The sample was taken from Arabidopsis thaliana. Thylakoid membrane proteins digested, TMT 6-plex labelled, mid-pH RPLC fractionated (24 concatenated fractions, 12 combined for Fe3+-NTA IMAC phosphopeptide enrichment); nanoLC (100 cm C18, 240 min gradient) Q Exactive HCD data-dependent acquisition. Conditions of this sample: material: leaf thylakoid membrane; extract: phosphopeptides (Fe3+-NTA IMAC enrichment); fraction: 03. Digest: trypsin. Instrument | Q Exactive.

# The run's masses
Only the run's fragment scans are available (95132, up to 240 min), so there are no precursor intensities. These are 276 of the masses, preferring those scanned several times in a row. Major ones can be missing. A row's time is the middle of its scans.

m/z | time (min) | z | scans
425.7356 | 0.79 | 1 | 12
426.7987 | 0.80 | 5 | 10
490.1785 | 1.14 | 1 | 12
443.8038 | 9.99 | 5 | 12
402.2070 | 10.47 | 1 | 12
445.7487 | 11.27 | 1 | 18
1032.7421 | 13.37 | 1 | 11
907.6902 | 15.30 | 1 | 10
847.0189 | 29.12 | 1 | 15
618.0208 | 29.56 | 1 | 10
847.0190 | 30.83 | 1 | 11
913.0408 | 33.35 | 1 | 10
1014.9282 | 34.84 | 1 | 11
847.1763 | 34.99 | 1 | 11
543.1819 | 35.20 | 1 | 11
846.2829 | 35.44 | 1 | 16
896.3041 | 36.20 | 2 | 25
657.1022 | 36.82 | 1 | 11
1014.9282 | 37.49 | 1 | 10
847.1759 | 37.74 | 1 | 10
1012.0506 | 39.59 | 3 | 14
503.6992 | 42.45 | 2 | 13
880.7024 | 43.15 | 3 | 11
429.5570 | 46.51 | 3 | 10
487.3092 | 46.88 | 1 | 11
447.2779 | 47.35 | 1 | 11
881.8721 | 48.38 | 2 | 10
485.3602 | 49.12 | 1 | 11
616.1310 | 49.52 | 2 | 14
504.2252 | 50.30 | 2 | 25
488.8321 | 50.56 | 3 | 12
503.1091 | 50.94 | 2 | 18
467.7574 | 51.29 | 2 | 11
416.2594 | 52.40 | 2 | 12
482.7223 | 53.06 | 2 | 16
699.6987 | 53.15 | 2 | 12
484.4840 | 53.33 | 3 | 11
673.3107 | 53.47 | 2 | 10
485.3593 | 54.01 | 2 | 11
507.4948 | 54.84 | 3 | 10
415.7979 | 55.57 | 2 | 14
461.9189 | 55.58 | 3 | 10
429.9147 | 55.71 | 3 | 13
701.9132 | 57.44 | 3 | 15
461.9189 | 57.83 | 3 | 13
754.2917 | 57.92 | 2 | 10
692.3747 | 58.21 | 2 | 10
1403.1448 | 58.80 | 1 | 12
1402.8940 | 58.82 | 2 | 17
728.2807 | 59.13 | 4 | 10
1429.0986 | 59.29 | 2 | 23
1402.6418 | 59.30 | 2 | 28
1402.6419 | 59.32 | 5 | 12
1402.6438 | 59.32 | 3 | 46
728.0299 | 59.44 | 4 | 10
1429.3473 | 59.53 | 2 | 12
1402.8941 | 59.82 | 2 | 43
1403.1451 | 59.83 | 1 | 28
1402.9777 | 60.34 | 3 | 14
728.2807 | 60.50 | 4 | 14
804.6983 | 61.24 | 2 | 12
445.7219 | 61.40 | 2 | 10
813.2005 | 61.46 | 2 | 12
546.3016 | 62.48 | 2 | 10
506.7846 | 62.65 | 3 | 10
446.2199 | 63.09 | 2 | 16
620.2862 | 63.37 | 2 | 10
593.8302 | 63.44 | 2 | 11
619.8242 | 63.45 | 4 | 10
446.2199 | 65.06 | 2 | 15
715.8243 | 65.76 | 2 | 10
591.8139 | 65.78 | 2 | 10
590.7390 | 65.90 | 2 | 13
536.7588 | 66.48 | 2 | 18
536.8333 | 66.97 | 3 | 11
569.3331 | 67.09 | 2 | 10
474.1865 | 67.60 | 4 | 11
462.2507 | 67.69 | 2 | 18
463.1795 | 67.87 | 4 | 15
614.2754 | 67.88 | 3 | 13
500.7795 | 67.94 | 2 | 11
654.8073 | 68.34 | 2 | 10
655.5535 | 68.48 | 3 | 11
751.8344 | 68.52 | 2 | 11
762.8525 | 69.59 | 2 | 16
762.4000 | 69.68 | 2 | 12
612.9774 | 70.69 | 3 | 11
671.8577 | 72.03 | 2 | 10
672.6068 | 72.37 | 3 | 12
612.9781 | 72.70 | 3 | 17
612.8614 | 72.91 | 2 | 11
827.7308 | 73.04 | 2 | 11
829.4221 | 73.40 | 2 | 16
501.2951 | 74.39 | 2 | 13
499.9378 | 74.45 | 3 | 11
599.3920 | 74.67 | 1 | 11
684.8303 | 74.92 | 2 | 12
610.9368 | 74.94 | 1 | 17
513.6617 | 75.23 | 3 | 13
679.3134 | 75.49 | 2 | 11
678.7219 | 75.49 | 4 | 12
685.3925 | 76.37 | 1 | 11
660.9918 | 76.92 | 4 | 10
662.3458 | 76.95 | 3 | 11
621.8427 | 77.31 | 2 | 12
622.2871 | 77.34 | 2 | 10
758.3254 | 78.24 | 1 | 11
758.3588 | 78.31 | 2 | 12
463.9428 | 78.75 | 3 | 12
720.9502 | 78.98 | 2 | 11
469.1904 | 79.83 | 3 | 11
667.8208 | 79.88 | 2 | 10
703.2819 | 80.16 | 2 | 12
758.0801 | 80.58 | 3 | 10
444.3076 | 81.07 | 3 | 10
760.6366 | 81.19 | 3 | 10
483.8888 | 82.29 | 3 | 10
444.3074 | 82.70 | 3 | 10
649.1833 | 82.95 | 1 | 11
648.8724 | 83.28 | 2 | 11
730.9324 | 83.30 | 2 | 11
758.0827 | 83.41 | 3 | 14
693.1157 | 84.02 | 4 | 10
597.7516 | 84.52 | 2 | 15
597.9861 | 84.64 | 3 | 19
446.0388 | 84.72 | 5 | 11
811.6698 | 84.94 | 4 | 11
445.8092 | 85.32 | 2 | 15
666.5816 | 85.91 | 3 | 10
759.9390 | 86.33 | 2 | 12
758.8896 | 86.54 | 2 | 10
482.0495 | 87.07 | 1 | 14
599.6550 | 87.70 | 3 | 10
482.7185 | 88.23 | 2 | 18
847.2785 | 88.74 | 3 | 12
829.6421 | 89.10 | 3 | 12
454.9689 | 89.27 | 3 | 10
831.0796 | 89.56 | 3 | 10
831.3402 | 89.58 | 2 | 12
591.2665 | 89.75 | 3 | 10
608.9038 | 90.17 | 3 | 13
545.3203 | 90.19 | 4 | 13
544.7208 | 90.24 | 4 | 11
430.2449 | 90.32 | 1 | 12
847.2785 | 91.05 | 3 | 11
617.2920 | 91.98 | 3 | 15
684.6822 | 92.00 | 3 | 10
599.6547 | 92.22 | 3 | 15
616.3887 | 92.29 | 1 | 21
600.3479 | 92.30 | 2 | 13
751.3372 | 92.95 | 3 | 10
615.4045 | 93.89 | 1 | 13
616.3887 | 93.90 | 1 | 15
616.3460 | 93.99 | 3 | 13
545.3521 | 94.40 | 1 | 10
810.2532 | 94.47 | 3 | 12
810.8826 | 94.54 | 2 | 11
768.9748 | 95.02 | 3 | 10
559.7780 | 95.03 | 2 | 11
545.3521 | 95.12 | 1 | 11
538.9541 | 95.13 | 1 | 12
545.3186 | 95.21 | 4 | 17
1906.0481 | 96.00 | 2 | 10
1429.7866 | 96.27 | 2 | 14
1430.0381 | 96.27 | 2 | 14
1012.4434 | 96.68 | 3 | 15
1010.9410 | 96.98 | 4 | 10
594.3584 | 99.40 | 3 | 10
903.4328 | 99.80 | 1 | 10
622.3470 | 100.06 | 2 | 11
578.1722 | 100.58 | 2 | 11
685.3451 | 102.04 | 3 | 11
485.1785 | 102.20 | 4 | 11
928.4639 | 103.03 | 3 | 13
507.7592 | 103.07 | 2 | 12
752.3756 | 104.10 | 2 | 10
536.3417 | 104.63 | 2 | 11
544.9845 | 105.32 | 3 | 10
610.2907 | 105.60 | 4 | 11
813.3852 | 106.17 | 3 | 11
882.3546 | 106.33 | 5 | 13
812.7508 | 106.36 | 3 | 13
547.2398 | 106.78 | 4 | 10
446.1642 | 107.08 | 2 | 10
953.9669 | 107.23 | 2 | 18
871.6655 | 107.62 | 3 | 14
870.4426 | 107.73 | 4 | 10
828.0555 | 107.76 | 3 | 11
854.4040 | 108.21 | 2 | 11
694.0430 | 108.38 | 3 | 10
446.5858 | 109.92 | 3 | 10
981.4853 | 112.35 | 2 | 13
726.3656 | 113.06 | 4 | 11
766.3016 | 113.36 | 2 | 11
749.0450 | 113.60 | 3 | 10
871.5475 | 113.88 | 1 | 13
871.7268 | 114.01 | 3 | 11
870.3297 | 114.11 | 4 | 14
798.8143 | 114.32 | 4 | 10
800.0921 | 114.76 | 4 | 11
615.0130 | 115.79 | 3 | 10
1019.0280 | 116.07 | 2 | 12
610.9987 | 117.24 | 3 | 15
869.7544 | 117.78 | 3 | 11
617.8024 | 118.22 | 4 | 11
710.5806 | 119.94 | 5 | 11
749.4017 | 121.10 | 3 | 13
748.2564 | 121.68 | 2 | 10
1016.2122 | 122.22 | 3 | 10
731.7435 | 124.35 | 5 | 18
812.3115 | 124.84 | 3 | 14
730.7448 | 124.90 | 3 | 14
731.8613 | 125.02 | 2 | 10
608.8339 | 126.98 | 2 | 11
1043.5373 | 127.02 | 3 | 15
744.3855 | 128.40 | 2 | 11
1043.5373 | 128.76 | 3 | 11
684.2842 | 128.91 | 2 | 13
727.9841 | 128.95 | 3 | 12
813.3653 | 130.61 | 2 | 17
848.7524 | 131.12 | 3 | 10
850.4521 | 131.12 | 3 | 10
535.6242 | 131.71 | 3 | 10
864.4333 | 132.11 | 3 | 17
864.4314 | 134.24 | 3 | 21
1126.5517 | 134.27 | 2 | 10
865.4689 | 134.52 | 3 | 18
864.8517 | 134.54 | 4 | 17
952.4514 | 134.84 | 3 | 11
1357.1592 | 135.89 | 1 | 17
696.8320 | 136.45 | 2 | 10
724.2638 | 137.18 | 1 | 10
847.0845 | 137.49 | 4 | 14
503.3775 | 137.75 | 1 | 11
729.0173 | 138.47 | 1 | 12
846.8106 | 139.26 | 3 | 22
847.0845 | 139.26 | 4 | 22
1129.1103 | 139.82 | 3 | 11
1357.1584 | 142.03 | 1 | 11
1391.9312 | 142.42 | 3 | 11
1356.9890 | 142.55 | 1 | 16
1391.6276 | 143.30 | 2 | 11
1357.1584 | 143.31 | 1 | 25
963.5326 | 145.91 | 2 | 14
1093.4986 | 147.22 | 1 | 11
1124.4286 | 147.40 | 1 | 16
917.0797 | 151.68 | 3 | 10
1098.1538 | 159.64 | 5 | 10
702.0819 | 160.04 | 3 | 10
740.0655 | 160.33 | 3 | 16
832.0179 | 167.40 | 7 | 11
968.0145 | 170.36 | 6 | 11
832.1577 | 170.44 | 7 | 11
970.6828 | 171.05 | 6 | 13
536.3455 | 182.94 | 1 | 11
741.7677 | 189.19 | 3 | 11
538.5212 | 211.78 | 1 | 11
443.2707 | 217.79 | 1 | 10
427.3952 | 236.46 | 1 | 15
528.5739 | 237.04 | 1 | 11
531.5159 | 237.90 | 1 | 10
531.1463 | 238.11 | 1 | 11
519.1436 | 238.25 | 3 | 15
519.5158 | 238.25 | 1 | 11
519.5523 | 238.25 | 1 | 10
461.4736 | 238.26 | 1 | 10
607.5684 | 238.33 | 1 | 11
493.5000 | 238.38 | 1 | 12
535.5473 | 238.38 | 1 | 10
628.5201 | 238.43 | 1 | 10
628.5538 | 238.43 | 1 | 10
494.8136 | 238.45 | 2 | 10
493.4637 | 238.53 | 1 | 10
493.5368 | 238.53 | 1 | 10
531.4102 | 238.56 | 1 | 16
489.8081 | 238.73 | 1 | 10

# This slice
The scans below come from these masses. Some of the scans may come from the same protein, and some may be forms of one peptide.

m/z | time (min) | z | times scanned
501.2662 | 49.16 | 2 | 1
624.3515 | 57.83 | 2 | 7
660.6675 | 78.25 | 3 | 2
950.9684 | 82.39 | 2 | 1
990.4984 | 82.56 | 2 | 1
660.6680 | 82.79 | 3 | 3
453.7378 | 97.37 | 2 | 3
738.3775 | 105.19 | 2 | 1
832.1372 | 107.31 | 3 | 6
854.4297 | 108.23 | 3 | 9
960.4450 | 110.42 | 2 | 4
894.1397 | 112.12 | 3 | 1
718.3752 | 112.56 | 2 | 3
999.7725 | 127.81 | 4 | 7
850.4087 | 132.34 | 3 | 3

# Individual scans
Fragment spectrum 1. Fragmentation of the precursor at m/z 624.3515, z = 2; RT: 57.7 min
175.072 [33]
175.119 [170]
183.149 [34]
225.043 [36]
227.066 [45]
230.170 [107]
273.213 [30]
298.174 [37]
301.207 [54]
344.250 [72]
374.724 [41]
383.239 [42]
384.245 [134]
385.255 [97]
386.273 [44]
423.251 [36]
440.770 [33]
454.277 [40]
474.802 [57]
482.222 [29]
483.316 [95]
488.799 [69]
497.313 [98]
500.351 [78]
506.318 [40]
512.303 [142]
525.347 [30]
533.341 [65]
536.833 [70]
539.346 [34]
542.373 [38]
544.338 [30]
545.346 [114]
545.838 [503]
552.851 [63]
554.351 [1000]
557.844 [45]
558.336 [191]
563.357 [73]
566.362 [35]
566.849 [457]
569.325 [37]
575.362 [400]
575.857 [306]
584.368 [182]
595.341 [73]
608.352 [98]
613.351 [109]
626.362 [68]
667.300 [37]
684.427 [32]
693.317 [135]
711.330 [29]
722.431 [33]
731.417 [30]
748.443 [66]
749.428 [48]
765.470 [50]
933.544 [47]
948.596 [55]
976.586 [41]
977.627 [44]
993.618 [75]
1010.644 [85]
Likeliest peptide: [TMT6plex]-RPANPHGNR
Confidence in the match: 90%
Source protein: F28J9.16 (F28J9.16, Q9S9R3)
Fragment ions: b3 554.35 | y1 175.12 | cleaved tag 230.17 | b2 483.32 | b5-NH3 748.44 | b5 765.47 | b1 386.27 | b5 2+ 383.24 | b5-NH3 2+ 374.72

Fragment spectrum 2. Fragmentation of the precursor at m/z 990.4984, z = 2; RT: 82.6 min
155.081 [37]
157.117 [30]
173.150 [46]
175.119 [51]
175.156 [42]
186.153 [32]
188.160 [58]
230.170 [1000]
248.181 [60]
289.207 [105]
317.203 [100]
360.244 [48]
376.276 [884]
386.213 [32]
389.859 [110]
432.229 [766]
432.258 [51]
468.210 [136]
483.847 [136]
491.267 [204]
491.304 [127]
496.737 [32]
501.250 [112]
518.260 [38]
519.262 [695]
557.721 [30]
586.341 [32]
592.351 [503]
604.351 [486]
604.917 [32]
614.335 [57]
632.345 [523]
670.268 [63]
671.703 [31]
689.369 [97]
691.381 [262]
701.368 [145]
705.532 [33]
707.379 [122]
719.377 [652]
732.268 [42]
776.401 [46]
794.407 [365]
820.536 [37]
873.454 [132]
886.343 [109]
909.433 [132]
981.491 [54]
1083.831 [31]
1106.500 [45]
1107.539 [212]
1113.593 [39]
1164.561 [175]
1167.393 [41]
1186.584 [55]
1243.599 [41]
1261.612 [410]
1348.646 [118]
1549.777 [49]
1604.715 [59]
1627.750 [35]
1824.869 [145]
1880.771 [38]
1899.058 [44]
Likeliest peptide: [TMT6plex]-SDSLSPGPTDSDTDK[TMT6plex]
Confidence in the match: 99%
Source protein: Protein TIC 62, chloroplastic (TIC62, Q8H0U5)
Fragment ions: cleaved tag 230.17 | y1 376.28 | b2 432.23 | b3 519.26 | b5 719.38 | b4 632.35 | y3 592.35 | a4 604.35 | y10 1261.61 | y5 794.41 | a5 691.38 | y8 1107.54 | a3 491.27 | y9 1164.56 | b5-H2O 701.37 | int. PGPTD 468.21 | y6 909.43 | b7 873.45 | y2 491.30 | y4 707.38 | y11 1348.65 | b3-H2O 501.25 | a1 289.21 | b1 317.20 | y4-H2O 689.37 | b14 1604.72 | b4-H2O 614.34 | b10 1186.58 | precursor-H2O 2+ 981.49 | y5-H2O 776.40 | y10-H2O 1243.60 | int. PG 155.08 | y7-H2O 2+ 496.74

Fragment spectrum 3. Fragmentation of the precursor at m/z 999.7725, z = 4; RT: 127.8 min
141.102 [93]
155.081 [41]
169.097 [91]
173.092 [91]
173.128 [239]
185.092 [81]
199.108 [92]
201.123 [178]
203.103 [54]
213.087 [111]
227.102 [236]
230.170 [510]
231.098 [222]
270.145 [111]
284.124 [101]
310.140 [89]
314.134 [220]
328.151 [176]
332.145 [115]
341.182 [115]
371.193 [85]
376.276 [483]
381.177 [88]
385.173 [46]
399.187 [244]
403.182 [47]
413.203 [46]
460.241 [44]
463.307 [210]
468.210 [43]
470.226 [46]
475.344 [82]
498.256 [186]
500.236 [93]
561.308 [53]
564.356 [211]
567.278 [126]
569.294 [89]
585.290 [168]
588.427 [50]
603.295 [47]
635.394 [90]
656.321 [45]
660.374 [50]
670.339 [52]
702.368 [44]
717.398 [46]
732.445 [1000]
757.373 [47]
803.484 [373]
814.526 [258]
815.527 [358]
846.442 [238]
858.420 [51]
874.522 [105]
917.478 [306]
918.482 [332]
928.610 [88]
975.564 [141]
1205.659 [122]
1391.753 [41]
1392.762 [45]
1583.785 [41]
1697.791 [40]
Likeliest peptide: TVTETAVATSVTETSVATSVPETAVATSVTETAAPATSK[TMT6plex]
Confidence in the match: 90%
Source protein: Protein TIC 62, chloroplastic (TIC62, Q8H0U5)
Fragment ions: y5 732.45 | cleaved tag 230.17 | y1 376.28 | y6 803.48 | int. PETA 399.19 | a2 173.13 | int. TET-H2O 314.13 | y3 564.36 | y2 463.31 | int. PETAV 498.26 | b2 201.12 | int. PET 328.15 | b6-H2O 585.29 | y8 975.56 | y10 1205.66 | int. TET 332.15 | int. TAAP 341.18 | int. PAT 270.15 | y7 874.52 | y4 635.39 | int. PETAVA 569.29 | int. PET-H2O 310.14 | int. TETA 403.18 | b6 603.30 | b4-H2O 413.20 | y12 isotope 1392.76 | b7 702.37 | y12 1391.75

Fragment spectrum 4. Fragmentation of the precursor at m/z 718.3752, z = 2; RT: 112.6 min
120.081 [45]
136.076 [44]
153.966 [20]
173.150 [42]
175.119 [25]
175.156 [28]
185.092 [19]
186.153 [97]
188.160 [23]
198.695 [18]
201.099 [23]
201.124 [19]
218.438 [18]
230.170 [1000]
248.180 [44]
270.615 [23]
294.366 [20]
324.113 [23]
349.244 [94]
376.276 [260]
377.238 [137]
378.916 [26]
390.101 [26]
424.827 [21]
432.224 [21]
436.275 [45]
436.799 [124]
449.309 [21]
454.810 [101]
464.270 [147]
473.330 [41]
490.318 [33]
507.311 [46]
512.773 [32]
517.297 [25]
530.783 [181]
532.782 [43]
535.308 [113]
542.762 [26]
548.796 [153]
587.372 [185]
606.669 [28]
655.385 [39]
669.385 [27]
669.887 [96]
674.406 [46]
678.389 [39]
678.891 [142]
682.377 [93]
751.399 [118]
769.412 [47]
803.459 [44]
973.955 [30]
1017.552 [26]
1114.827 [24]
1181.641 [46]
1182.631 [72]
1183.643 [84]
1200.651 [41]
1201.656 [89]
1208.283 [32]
Likeliest peptide: [TMT6plex]-FSAFS[Phospho]PNK[TMT6plex]
Confidence in the match: 99%
Source protein: Uncharacterized protein (At1g24160, A0A654EEG3)
Fragment ions: cleaved tag 230.17 | y1 376.28 | y3 587.37 | b2 464.27 | b1 377.24 | b5-H3PO4 751.40 | b3 535.31 | a1 349.24 | b4 682.38 | a3 507.31 | a2 436.28 | imm F 120.08 | y5-H3PO4 803.46 | y2 490.32 | precursor-H3PO4 2+ 669.39 | b3-H2O 517.30

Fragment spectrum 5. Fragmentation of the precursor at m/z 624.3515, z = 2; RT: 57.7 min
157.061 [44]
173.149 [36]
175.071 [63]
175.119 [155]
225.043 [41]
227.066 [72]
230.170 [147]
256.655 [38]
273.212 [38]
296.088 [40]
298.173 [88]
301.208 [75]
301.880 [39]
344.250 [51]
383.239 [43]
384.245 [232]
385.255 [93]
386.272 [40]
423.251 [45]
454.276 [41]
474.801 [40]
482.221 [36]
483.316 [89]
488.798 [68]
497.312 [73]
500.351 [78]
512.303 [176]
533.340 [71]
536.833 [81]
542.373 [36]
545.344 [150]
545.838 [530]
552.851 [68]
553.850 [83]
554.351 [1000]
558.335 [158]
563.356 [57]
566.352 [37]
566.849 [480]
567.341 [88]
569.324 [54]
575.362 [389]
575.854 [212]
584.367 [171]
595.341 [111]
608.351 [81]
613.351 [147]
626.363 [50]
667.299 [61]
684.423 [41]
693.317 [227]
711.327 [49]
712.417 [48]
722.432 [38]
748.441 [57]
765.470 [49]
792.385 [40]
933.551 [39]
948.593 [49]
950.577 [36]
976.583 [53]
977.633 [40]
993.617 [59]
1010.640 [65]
The same precursor as scan 1 and at about the same time. Recurring here: scan 1's b1, b2, b3, b5, b5 2+ and y1.
Likeliest peptide: [TMT6plex]-RPANPHGNR
Confidence in the match: 85%
Source protein: F28J9.16 (F28J9.16, Q9S9R3)
Fragment ions: b3 554.35 | y1 175.12 | cleaved tag 230.17 | b2 483.32 | b5-NH3 748.44 | b5 765.47 | b5 2+ 383.24 | b1 386.27

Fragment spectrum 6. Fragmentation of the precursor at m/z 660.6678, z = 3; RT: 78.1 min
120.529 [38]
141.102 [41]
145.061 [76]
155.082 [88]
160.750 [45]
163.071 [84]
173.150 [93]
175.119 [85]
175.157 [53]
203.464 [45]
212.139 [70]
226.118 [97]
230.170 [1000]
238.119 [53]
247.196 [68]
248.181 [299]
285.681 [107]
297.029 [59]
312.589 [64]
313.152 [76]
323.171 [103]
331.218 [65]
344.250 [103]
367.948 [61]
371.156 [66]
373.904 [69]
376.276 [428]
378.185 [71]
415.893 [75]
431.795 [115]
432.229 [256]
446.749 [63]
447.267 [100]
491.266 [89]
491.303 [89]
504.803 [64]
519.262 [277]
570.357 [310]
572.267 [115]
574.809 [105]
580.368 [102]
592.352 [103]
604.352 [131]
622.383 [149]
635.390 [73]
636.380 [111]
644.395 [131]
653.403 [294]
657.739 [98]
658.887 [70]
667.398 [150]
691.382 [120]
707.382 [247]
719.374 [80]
Same neutral mass as scan 2, at another charge, but 5 min earlier. The peaks in common include that scan's b2, b3, b5, y1, y2, y3 and y4.
Likeliest peptide: [TMT6plex]-SDSLSPGPTDSDTDK[TMT6plex]
Confidence in the match: 99%
Source protein: Protein TIC 62, chloroplastic (TIC62, Q8H0U5)
Fragment ions: cleaved tag 230.17 | y1 376.28 | b3 519.26 | b2 432.23 | y4 707.38 | a5 691.38 | y3 592.35 | y2 491.30 | a3 491.27 | b5 719.37 | int. GPTD 371.16

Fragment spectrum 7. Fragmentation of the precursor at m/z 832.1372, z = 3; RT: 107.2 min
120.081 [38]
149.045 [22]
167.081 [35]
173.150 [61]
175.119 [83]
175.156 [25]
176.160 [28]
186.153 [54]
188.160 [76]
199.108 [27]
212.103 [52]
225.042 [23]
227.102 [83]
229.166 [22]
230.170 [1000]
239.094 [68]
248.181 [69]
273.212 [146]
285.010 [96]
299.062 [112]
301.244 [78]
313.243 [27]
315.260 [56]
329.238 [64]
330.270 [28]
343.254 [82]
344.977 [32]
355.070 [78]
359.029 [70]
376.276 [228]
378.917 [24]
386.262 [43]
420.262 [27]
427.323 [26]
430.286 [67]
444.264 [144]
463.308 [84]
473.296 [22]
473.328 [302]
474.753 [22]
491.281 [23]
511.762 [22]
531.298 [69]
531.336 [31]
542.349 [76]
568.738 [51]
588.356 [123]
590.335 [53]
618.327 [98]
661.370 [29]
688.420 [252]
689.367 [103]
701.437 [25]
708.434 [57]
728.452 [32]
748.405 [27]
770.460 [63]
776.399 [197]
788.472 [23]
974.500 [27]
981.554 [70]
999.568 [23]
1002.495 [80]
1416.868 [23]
Likeliest peptide: [TMT6plex]-LSTGLS[Phospho]PNPATTK[TMT6plex]PQSK[TMT6plex]
Confidence in the match: 75%
Competing matches: [TMT6plex]-LSTGLSPNPAT[Phospho]TK[TMT6plex]PQSK[TMT6plex] [15%]; [TMT6plex]-LSTGLSPNPATT[Phospho]K[TMT6plex]PQSK[TMT6plex] [10%]
Source protein: MACPF domain-containing protein NSL1 (NSL1, Q9SGN6)
Fragment ions (top candidate): cleaved tag 230.17 | y4 688.42 | y1 376.28 | b4 588.36 | y2 463.31 | b1 343.25 | b8-H3PO4 981.55 | b2 430.29 | b6-H3PO4 770.46 | y9 2+ 708.43 | a1 315.26 | int. PATTK[TMT6plex] 728.45 | b3 531.34 | b5 701.44

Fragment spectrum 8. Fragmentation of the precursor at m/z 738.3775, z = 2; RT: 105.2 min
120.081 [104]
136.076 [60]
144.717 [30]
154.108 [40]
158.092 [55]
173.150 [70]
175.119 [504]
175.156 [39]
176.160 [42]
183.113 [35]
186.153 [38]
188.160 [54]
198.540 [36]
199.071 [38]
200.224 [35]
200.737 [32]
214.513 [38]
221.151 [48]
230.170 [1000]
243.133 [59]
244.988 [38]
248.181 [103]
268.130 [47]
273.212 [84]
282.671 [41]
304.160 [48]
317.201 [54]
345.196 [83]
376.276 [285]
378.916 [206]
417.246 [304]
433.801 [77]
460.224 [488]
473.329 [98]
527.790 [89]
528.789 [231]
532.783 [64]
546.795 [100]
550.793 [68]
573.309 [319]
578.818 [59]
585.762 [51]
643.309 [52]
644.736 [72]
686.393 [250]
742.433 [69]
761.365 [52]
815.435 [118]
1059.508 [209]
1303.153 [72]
Likeliest peptide: [TMT6plex]-DDIIEEDIER
Confidence in the match: 99%
Source protein: Cytochrome P450 71B11 (CYP71B11, P58049) (or a close relative)
Fragment ions: cleaved tag 230.17 | y1 175.12 | b2 460.22 | b3 573.31 | y3 417.25 | b4 686.39 | b7 1059.51 | b5 815.44 | b1 345.20 | int. IE 243.13 | y1-NH3 158.09 | a1 317.20 | y5-H2O 643.31 | y2 304.16

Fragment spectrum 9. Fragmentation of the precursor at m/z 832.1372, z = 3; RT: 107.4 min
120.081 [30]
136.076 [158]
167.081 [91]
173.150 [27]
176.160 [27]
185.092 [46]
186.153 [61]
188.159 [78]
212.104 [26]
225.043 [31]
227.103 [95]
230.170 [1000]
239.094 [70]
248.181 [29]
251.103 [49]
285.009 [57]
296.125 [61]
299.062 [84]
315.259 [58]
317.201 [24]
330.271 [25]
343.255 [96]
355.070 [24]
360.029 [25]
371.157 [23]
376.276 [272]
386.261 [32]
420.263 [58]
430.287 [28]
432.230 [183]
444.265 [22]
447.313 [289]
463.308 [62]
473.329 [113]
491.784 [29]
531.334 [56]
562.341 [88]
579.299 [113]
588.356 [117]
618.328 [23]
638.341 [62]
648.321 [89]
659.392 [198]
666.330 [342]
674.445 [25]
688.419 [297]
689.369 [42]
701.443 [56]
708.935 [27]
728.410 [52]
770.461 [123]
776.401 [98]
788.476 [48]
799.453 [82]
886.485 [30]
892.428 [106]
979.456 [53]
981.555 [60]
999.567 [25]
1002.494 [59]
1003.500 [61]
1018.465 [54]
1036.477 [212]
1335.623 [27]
Likeliest peptide: [TMT6plex]-LSTGLSPNPAT[Phospho]TK[TMT6plex]PQSK[TMT6plex]
Confidence in the match: 50%
Competing matches: [TMT6plex]-LSTGLSPNPATT[Phospho]K[TMT6plex]PQSK[TMT6plex] [35%]; [TMT6plex]-LSTGLS[Phospho]PNPATTK[TMT6plex]PQSK[TMT6plex] [10%]
Source protein: MACPF domain-containing protein NSL1 (NSL1, Q9SGN6)
Fragment ions (top candidate): cleaved tag 230.17 | y4 688.42 | y1 376.28 | b6-H2O 770.46 | b4 588.36 | b1 343.26 | y2 463.31 | b8-H2O 981.56 | a1 315.26 | b3 531.33 | b5 701.44 | b6 788.48 | b2 430.29 | b8 999.57

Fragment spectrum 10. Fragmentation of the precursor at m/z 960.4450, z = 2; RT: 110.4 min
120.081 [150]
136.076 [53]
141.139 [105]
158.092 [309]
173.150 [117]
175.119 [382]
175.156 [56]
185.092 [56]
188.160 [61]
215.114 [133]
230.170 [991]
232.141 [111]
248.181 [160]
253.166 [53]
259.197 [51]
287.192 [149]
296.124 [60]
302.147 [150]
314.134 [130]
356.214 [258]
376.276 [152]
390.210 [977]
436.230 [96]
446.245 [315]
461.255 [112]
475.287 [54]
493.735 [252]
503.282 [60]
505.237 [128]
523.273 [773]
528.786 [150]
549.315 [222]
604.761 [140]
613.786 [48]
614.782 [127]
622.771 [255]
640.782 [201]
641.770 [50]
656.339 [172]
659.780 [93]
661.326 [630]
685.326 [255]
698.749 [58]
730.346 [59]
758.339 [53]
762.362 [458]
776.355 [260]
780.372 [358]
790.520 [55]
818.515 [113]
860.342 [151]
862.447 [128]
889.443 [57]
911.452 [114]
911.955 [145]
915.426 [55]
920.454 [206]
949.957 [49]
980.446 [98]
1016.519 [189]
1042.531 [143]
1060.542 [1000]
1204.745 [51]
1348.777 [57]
Likeliest peptide: [TMT6plex]-GS[Phospho]FSGDPTPSEIGFGR
Confidence in the match: 90%
Competing matches: [TMT6plex]-GSFS[Phospho]GDPTPSEIGFGR [10%]
Source protein: Uncharacterized protein At5g12430 (Q94CJ9)
Fragment ions (top candidate): y10 1060.54 | cleaved tag 230.17 | y6-NH3 661.33 | b6-H3PO4 762.36 | y1 175.12 | y1-NH3 158.09 | b2-H3PO4 356.21 | y5 549.32 | b6 860.34 | imm F 120.08 | b1 287.19 | precursor-H3PO4 2+ isotope 911.96 | y10-H2O 1042.53 | y2-NH3 215.11 | int. DPT 314.13 | y8 862.45 | precursor-H3PO4 2+ 911.45 | y2 232.14 | y4 436.23 | int. DPT-H2O 296.12 | b3-H3PO4 503.28 | a1 259.20

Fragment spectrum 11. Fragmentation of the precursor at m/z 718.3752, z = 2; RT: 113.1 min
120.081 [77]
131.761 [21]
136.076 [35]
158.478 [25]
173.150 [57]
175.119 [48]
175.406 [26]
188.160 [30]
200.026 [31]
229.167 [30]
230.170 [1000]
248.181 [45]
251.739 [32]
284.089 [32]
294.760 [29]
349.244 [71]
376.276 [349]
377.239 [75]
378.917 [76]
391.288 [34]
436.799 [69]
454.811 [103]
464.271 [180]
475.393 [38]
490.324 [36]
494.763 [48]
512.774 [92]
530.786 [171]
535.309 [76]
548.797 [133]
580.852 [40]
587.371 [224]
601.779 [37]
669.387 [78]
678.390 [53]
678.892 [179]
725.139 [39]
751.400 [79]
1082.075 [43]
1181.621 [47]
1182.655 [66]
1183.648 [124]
The same precursor as scan 4. Recurring here: that scan's b1, b2, b3, y1, y2 and y3.
Likeliest peptide: [TMT6plex]-FSAFS[Phospho]PNK[TMT6plex]
Confidence in the match: 99%
Source protein: Uncharacterized protein (At1g24160, A0A654EEG3)
Fragment ions: cleaved tag 230.17 | y1 376.28 | y3 587.37 | b2 464.27 | b5-H3PO4 751.40 | precursor-H3PO4 2+ 669.39 | imm F 120.08 | b3 535.31 | b1 377.24 | a1 349.24 | y2 490.32

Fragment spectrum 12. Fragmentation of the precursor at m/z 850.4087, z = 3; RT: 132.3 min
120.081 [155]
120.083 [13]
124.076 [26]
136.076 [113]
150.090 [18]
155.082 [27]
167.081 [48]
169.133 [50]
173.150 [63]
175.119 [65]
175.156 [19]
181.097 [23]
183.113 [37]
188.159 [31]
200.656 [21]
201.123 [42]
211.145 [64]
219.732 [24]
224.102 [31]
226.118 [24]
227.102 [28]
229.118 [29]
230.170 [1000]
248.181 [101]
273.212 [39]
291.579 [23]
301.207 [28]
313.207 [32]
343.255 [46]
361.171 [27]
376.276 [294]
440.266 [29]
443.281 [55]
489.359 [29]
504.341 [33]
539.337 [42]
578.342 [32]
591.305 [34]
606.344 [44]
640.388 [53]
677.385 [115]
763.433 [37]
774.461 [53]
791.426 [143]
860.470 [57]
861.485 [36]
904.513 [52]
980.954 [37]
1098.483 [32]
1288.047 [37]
Likeliest peptide: none found

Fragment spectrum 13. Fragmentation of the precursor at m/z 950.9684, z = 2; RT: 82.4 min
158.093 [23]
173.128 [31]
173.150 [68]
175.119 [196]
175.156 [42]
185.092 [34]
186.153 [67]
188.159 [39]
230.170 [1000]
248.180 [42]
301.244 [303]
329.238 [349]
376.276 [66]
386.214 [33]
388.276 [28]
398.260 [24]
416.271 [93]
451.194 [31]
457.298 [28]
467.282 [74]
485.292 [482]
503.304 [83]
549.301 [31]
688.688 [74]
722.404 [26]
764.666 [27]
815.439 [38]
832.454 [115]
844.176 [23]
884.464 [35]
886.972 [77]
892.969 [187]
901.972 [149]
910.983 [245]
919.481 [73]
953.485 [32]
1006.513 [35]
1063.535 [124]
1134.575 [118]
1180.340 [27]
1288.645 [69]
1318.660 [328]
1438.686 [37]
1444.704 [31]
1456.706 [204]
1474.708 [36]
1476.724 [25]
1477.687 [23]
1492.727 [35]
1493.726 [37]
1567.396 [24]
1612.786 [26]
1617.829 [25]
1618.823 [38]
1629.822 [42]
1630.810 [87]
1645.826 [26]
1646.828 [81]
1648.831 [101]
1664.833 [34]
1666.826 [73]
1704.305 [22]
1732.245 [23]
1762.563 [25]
Likeliest peptide: [TMT6plex]-VSS[Phospho]PSAGSSPSVSSSIR
Confidence in the match: 90%
Competing matches: [TMT6plex]-VSSPS[Phospho]AGSSPSVSSSIR [5%]
Source protein: 187-kDa microtubule-associated protein AIR9 (AIR9, F4IIU4)
Fragment ions (top candidate): cleaved tag 230.17 | b3-H3PO4 485.29 | b1 329.24 | y14 1318.66 | a1 301.24 | y1 175.12 | precursor-H3PO4 2+ 901.97 | y11 1063.54 | y12 1134.58 | y8 832.45 | b2 416.27 | y9 919.48 | y16-H3PO4 1474.71 | y10 1006.51 | b8-H3PO4 884.46 | int. PS 185.09 | y5 549.30 | a2 388.28 | b2-H2O 398.26 | y1-NH3 158.09

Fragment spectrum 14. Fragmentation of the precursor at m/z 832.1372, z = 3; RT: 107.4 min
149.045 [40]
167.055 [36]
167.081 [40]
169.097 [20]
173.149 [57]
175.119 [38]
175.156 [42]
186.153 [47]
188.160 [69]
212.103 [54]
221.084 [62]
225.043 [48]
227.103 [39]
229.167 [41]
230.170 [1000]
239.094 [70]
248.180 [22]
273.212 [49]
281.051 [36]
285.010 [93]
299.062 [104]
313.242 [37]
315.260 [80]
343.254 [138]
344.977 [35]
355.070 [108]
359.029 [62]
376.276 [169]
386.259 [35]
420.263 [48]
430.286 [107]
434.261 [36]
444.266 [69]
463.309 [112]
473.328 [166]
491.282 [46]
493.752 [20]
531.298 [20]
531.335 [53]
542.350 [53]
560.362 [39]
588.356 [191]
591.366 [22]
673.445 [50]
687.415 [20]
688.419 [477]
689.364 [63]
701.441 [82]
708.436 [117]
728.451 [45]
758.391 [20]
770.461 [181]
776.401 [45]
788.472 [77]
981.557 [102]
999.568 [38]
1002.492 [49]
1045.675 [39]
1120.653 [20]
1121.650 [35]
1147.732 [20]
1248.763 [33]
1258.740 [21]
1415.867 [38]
Likeliest peptide: [TMT6plex]-LSTGLS[Phospho]PNPATTK[TMT6plex]PQSK[TMT6plex]
Confidence in the match: 99%
Source protein: MACPF domain-containing protein NSL1 (NSL1, Q9SGN6)
Fragment ions: cleaved tag 230.17 | y4 688.42 | b4 588.36 | b6-H3PO4 770.46 | y1 376.28 | b1 343.25 | y9 2+ 708.44 | y2 463.31 | b2 430.29 | b8-H3PO4 981.56 | b5 701.44 | a1 315.26 | b3 531.34 | a5 673.45 | int. PATTK[TMT6plex] 728.45 | a4 560.36 | y5 1045.68 | y9 1415.87 | y3 591.37

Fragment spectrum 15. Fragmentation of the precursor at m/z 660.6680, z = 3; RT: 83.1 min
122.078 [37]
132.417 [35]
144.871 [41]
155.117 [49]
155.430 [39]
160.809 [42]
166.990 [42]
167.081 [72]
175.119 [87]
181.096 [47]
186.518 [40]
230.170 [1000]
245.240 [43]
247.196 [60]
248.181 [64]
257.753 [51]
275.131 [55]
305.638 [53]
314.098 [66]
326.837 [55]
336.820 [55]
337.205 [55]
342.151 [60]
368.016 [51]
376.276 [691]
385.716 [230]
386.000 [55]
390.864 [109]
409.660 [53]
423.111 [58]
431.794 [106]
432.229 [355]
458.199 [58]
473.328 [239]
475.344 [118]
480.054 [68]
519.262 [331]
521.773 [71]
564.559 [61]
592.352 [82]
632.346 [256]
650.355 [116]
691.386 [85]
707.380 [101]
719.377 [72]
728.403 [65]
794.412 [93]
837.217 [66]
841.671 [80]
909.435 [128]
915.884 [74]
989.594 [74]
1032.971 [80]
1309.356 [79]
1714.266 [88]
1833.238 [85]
Same neutral mass as scan 2, in a different charge state. Recurring here: that scan's b3, b4, b5, y1, y3, y4, y5 and y6.
Likeliest peptide: [TMT6plex]-SDSLSPGPTDSDTDK[TMT6plex]
Confidence in the match: 99%
Source protein: Protein TIC 62, chloroplastic (TIC62, Q8H0U5)
Fragment ions: cleaved tag 230.17 | y1 376.28 | b2 432.23 | b3 519.26 | b4 632.35 | y6 909.44 | y4 707.38 | y5 794.41 | a5 691.39 | y3 592.35 | b5 719.38

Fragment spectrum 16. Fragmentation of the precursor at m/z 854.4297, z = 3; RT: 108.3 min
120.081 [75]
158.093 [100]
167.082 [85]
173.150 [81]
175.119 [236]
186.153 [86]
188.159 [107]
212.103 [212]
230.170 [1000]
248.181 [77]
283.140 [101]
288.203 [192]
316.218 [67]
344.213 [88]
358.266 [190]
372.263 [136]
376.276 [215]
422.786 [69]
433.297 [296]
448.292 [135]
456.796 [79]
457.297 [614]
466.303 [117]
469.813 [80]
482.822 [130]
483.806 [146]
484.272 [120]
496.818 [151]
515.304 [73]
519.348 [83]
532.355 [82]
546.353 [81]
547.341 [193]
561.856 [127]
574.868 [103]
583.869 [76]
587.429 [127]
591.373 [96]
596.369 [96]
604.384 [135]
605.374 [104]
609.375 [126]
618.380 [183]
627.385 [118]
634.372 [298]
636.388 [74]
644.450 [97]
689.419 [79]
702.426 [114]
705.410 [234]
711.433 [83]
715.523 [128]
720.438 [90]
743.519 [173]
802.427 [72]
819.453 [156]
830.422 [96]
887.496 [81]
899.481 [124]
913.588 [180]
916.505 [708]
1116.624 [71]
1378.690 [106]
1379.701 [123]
Likeliest peptide: [TMT6plex]-NGT[Phospho]EK[TMT6plex]DGGFTETQLQELR
Confidence in the match: 85%
Source protein: Serine/threonine-protein kinase STN7, chloroplastic (STN7, Q9S713)
Fragment ions: cleaved tag 230.17 | y1 175.12 | y2 288.20 | y12 isotope 1379.70 | b3-H3PO4 484.27 | y12 1378.69 | y1-NH3 158.09 | b1 344.21 | y7 887.50 | imm F 120.08 | a1 316.22

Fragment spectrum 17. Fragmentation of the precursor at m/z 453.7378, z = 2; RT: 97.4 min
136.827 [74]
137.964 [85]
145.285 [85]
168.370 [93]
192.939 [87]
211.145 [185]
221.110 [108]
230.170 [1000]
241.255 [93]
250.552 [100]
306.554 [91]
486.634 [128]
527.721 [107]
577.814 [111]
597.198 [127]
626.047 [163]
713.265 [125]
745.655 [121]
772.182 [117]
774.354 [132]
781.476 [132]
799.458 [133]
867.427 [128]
Likeliest peptide: unidentified

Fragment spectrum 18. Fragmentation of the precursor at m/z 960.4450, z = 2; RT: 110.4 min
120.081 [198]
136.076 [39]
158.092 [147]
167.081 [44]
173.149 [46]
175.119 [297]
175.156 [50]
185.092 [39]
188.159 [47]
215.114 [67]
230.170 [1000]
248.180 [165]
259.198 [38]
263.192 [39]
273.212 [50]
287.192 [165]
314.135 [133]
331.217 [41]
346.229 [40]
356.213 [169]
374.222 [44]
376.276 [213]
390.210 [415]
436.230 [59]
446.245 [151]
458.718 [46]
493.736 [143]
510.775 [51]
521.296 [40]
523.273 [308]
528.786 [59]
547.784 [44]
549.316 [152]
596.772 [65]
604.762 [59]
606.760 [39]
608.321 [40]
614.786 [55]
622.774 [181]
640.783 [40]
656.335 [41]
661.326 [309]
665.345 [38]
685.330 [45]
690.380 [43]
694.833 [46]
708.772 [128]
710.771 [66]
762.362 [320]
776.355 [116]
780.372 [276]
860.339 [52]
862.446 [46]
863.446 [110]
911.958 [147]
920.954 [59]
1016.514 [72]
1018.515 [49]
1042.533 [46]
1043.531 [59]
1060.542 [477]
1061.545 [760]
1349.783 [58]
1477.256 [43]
Same precursor as scan 10 and at about the same time. A modification may sit on another residue here, which would move the fragments between the two sites. Shared peaks include scan 10's b1, b6, y1, y4, y5, y8 and y10.
Likeliest peptide: [TMT6plex]-GSFS[Phospho]GDPTPSEIGFGR
Confidence in the match: 80%
Competing matches: [TMT6plex]-GSFSGDPT[Phospho]PSEIGFGR [15%]
Source protein: Uncharacterized protein At5g12430 (Q94CJ9)
Fragment ions (top candidate): cleaved tag 230.17 | y10 1060.54 | b6-H3PO4 762.36 | y6-NH3 661.33 | y1 175.12 | imm F 120.08 | b2-H2O 356.21 | b1 287.19 | y5 549.32 | y1-NH3 158.09 | int. DPT 314.14 | y2-NH3 215.11 | y10-H2O isotope 1043.53 | y4 436.23 | b6 860.34 | y8 862.45 | y10-H2O 1042.53 | b2 374.22 | b3 521.30 | a2 346.23 | a1 259.20

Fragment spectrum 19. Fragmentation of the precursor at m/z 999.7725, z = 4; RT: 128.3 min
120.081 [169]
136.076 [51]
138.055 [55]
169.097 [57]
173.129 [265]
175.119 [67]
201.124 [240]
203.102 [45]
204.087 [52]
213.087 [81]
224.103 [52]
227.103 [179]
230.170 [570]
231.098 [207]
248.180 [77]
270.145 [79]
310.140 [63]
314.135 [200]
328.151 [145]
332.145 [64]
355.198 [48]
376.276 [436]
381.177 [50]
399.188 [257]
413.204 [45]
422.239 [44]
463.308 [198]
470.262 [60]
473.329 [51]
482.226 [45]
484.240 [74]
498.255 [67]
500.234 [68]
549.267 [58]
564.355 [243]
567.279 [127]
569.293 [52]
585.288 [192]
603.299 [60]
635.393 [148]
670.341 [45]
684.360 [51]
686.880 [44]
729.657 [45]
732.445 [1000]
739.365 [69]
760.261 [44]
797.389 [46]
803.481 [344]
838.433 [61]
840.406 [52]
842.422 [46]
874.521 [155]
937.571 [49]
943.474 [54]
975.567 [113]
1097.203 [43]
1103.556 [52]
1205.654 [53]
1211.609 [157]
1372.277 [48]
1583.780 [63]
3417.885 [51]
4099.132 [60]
Same precursor as scan 3. The peaks in common include scan 3's y2, y3, y4, y5, y6, y7, y8 and y10.
Likeliest peptide: TVTETAVATSVTETSVATSVPETAVATSVTETAAPATSK[TMT6plex]
Confidence in the match: 90%
Source protein: Protein TIC 62, chloroplastic (TIC62, Q8H0U5)
Fragment ions: y5 732.45 | cleaved tag 230.17 | y1 376.28 | y6 803.48 | a2 173.13 | int. PETA 399.19 | y3 564.36 | b2 201.12 | int. TE 231.10 | int. TET-H2O 314.14 | y2 463.31 | b6-H2O 585.29 | int. PE 227.10 | y7 874.52 | y4 635.39 | int. PET 328.15 | y8 975.57 | int. TE-H2O 213.09 | int. PAT 270.15 | int. PETAV 498.26 | int. TET 332.15 | int. PET-H2O 310.14 | b6 603.30 | int. AP 169.10 | b10-H2O 943.47 | y10 1205.65 | int. PETAVA 569.29 | b7-H2O 684.36 | b4-H2O 413.20 | int. TE-CO 203.10

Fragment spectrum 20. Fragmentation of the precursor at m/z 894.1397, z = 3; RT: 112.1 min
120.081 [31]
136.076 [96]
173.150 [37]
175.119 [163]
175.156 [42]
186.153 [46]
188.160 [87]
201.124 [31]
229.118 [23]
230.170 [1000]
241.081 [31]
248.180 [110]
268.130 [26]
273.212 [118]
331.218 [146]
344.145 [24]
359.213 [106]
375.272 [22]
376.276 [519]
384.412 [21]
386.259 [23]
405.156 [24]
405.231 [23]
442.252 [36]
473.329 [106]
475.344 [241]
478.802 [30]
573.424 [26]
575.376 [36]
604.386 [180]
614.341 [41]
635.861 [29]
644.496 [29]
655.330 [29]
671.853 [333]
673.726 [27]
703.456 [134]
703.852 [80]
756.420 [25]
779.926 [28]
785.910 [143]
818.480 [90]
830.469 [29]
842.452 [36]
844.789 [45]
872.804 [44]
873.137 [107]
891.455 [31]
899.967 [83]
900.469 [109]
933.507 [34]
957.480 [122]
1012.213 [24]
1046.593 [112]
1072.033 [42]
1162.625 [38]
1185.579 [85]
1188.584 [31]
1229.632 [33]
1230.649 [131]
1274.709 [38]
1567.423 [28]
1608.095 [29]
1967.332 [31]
Likeliest peptide: [TMT6plex]-EM[Oxidation]QGK[TMT6plex]ENDIDLDDVEVK[TMT6plex]
Confidence in the match: 99%
Source protein: V-type proton ATPase subunit a3 (VHA-a3, Q8W4S4)
Fragment ions: cleaved tag 230.17 | y1 376.28 | y2 475.34 | y3 604.39 | a1 331.22 | y4 703.46 | y7 1046.59 | precursor-CH4SO 3+ isotope 873.14 | b1 359.21 | y5 818.48 | b8 2+ 703.85 | precursor-CH4SO 3+ 872.80 | y9 1274.71 | b2-CH4SO 442.25 | y6 933.51 | int. DID 344.15

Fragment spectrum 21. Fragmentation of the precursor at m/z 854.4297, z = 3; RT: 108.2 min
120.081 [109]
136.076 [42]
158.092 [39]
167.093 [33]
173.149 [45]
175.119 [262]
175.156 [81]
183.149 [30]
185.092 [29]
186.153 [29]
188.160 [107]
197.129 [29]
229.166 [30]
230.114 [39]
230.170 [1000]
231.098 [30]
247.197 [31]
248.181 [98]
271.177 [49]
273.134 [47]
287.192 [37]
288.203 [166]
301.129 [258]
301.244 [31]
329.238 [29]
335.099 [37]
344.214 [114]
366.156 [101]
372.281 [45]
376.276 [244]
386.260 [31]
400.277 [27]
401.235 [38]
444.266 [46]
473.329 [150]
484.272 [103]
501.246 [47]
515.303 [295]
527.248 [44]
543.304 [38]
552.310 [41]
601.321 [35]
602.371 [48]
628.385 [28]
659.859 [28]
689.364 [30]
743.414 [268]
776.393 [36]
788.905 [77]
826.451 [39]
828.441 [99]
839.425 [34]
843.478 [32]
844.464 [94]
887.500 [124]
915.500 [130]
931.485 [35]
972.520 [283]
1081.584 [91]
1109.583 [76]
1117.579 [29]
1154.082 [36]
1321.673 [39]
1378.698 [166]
Same precursor as scan 16 and at about the same time. Shared peaks include that scan's b1, y1, y2, y7 and y12.
Likeliest peptide: [TMT6plex]-NGT[Phospho]EK[TMT6plex]DGGFTETQLQELR
Confidence in the match: 99%
Source protein: Serine/threonine-protein kinase STN7, chloroplastic (STN7, Q9S713)
Fragment ions: cleaved tag 230.17 | y1 175.12 | y12 1378.70 | y2 288.20 | y7 887.50 | b1 344.21 | imm F 120.08 | b3-H3PO4 484.27 | b11-H3PO4 2+ 788.91 | y2-NH3 271.18 | y11 1321.67 | y1-NH3 158.09 | b6-H3PO4 2+ 543.30 | b2 401.24 | b12-H3PO4 2+ 839.43 | y9 1117.58

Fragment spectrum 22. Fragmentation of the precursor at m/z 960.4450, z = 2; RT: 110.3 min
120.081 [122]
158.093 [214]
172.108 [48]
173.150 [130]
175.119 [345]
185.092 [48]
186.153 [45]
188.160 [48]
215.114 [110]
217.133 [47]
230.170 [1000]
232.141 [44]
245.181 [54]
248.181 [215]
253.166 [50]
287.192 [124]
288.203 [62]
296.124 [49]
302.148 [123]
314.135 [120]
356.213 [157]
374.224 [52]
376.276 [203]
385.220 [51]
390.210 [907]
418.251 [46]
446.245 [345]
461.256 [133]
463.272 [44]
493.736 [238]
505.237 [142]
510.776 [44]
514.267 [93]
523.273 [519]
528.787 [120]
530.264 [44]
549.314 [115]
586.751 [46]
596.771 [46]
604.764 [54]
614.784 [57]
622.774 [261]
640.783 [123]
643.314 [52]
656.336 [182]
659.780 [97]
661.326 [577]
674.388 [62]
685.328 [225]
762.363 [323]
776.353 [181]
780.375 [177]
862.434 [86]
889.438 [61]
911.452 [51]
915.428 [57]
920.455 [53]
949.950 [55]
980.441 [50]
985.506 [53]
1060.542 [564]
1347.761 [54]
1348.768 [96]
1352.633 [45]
The same precursor as scan 10 and at about the same time. A modification may sit on another residue here, which would move the fragments between the two sites. The peaks in common include scan 10's b1, y1, y2, y5, y8 and y10.
Likeliest peptide: [TMT6plex]-GSFS[Phospho]GDPTPSEIGFGR
Confidence in the match: 75%
Competing matches: [TMT6plex]-GS[Phospho]FSGDPTPSEIGFGR [10%]
Source protein: Uncharacterized protein At5g12430 (Q94CJ9)
Fragment ions (top candidate): cleaved tag 230.17 | y6-NH3 661.33 | y10 1060.54 | y1 175.12 | b6-H3PO4 762.36 | y1-NH3 158.09 | b2-H2O 356.21 | b1 287.19 | imm F 120.08 | int. DPT 314.14 | y5 549.31 | y2-NH3 215.11 | y8 862.43 | b2 374.22 | precursor-H3PO4 2+ 911.45 | int. DPT-H2O 296.12 | y2 232.14

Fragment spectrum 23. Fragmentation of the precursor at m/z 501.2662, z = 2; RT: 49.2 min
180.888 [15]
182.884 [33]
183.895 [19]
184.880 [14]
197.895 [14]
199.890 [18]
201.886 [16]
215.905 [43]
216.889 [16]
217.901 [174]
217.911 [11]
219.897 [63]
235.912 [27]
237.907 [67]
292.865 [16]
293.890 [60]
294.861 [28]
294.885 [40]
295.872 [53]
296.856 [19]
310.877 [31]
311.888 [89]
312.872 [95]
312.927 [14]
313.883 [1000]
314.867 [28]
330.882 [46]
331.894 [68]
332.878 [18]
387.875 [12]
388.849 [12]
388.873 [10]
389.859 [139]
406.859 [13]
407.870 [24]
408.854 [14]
Likeliest peptide: [TMT6plex]-EEPGGQR
Confidence in the match: 50%
Source protein: Protein HIGH CHLOROPHYLL FLUORESCENCE PHENOTYPE 173, chloroplastic (HCF173, Q8W4D6), if the peptide is right
Fragment ions: nothing assigned

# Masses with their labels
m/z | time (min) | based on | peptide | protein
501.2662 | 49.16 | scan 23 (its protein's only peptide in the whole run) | [TMT6plex]-EEPGGQR (uncertain) | HCF173, if the peptide is right (rests on one peptide)
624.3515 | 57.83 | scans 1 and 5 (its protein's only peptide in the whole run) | [TMT6plex]-RPANPHGNR | F28J9.16 (rests on one peptide)
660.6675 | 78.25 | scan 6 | [TMT6plex]-SDSLSPGPTDSDTDK[TMT6plex] | TIC62
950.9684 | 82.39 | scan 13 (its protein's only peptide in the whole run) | [TMT6plex]-VSS[Phospho]PSAGSSPSVSSSIR (site uncertain) | AIR9 (rests on one peptide)
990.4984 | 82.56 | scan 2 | [TMT6plex]-SDSLSPGPTDSDTDK[TMT6plex] | TIC62
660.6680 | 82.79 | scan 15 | [TMT6plex]-SDSLSPGPTDSDTDK[TMT6plex] | TIC62
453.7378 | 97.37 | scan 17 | unknown | -
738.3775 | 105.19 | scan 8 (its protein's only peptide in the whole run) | [TMT6plex]-DDIIEEDIER | CYP71B11 (or a close relative) (rests on one peptide)
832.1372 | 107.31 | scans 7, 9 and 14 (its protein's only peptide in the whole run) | [TMT6plex]-LSTGLS[Phospho]PNPATTK[TMT6plex]PQSK[TMT6plex] | NSL1 (rests on one peptide)
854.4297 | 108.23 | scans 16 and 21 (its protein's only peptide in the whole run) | [TMT6plex]-NGT[Phospho]EK[TMT6plex]DGGFTETQLQELR | STN7 (rests on one peptide)
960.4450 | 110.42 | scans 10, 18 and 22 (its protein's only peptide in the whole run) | [TMT6plex]-GS[Phospho]FSGDPTPSEIGFGR (site uncertain) | Uncharacterized protein At5g12430 (Q94CJ9) (rests on one peptide)
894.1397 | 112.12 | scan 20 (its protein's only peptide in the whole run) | [TMT6plex]-EM[Oxidation]QGK[TMT6plex]ENDIDLDDVEVK[TMT6plex] | VHA-a3 (rests on one peptide)
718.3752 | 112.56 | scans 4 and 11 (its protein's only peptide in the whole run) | [TMT6plex]-FSAFS[Phospho]PNK[TMT6plex] | Uncharacterized protein (A0A654EEG3) (rests on one peptide)
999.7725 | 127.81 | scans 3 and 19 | TVTETAVATSVTETSVATSVPETAVATSVTETAAPATSK[TMT6plex] | TIC62
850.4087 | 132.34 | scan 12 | unknown | -

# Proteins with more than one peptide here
- Scans 2, 3, 6, 15 and 19: 2 peptides of Protein TIC 62, chloroplastic (TIC62, Q8H0U5). These scans cover residues 470-484 and 491-529 of its 641 residues.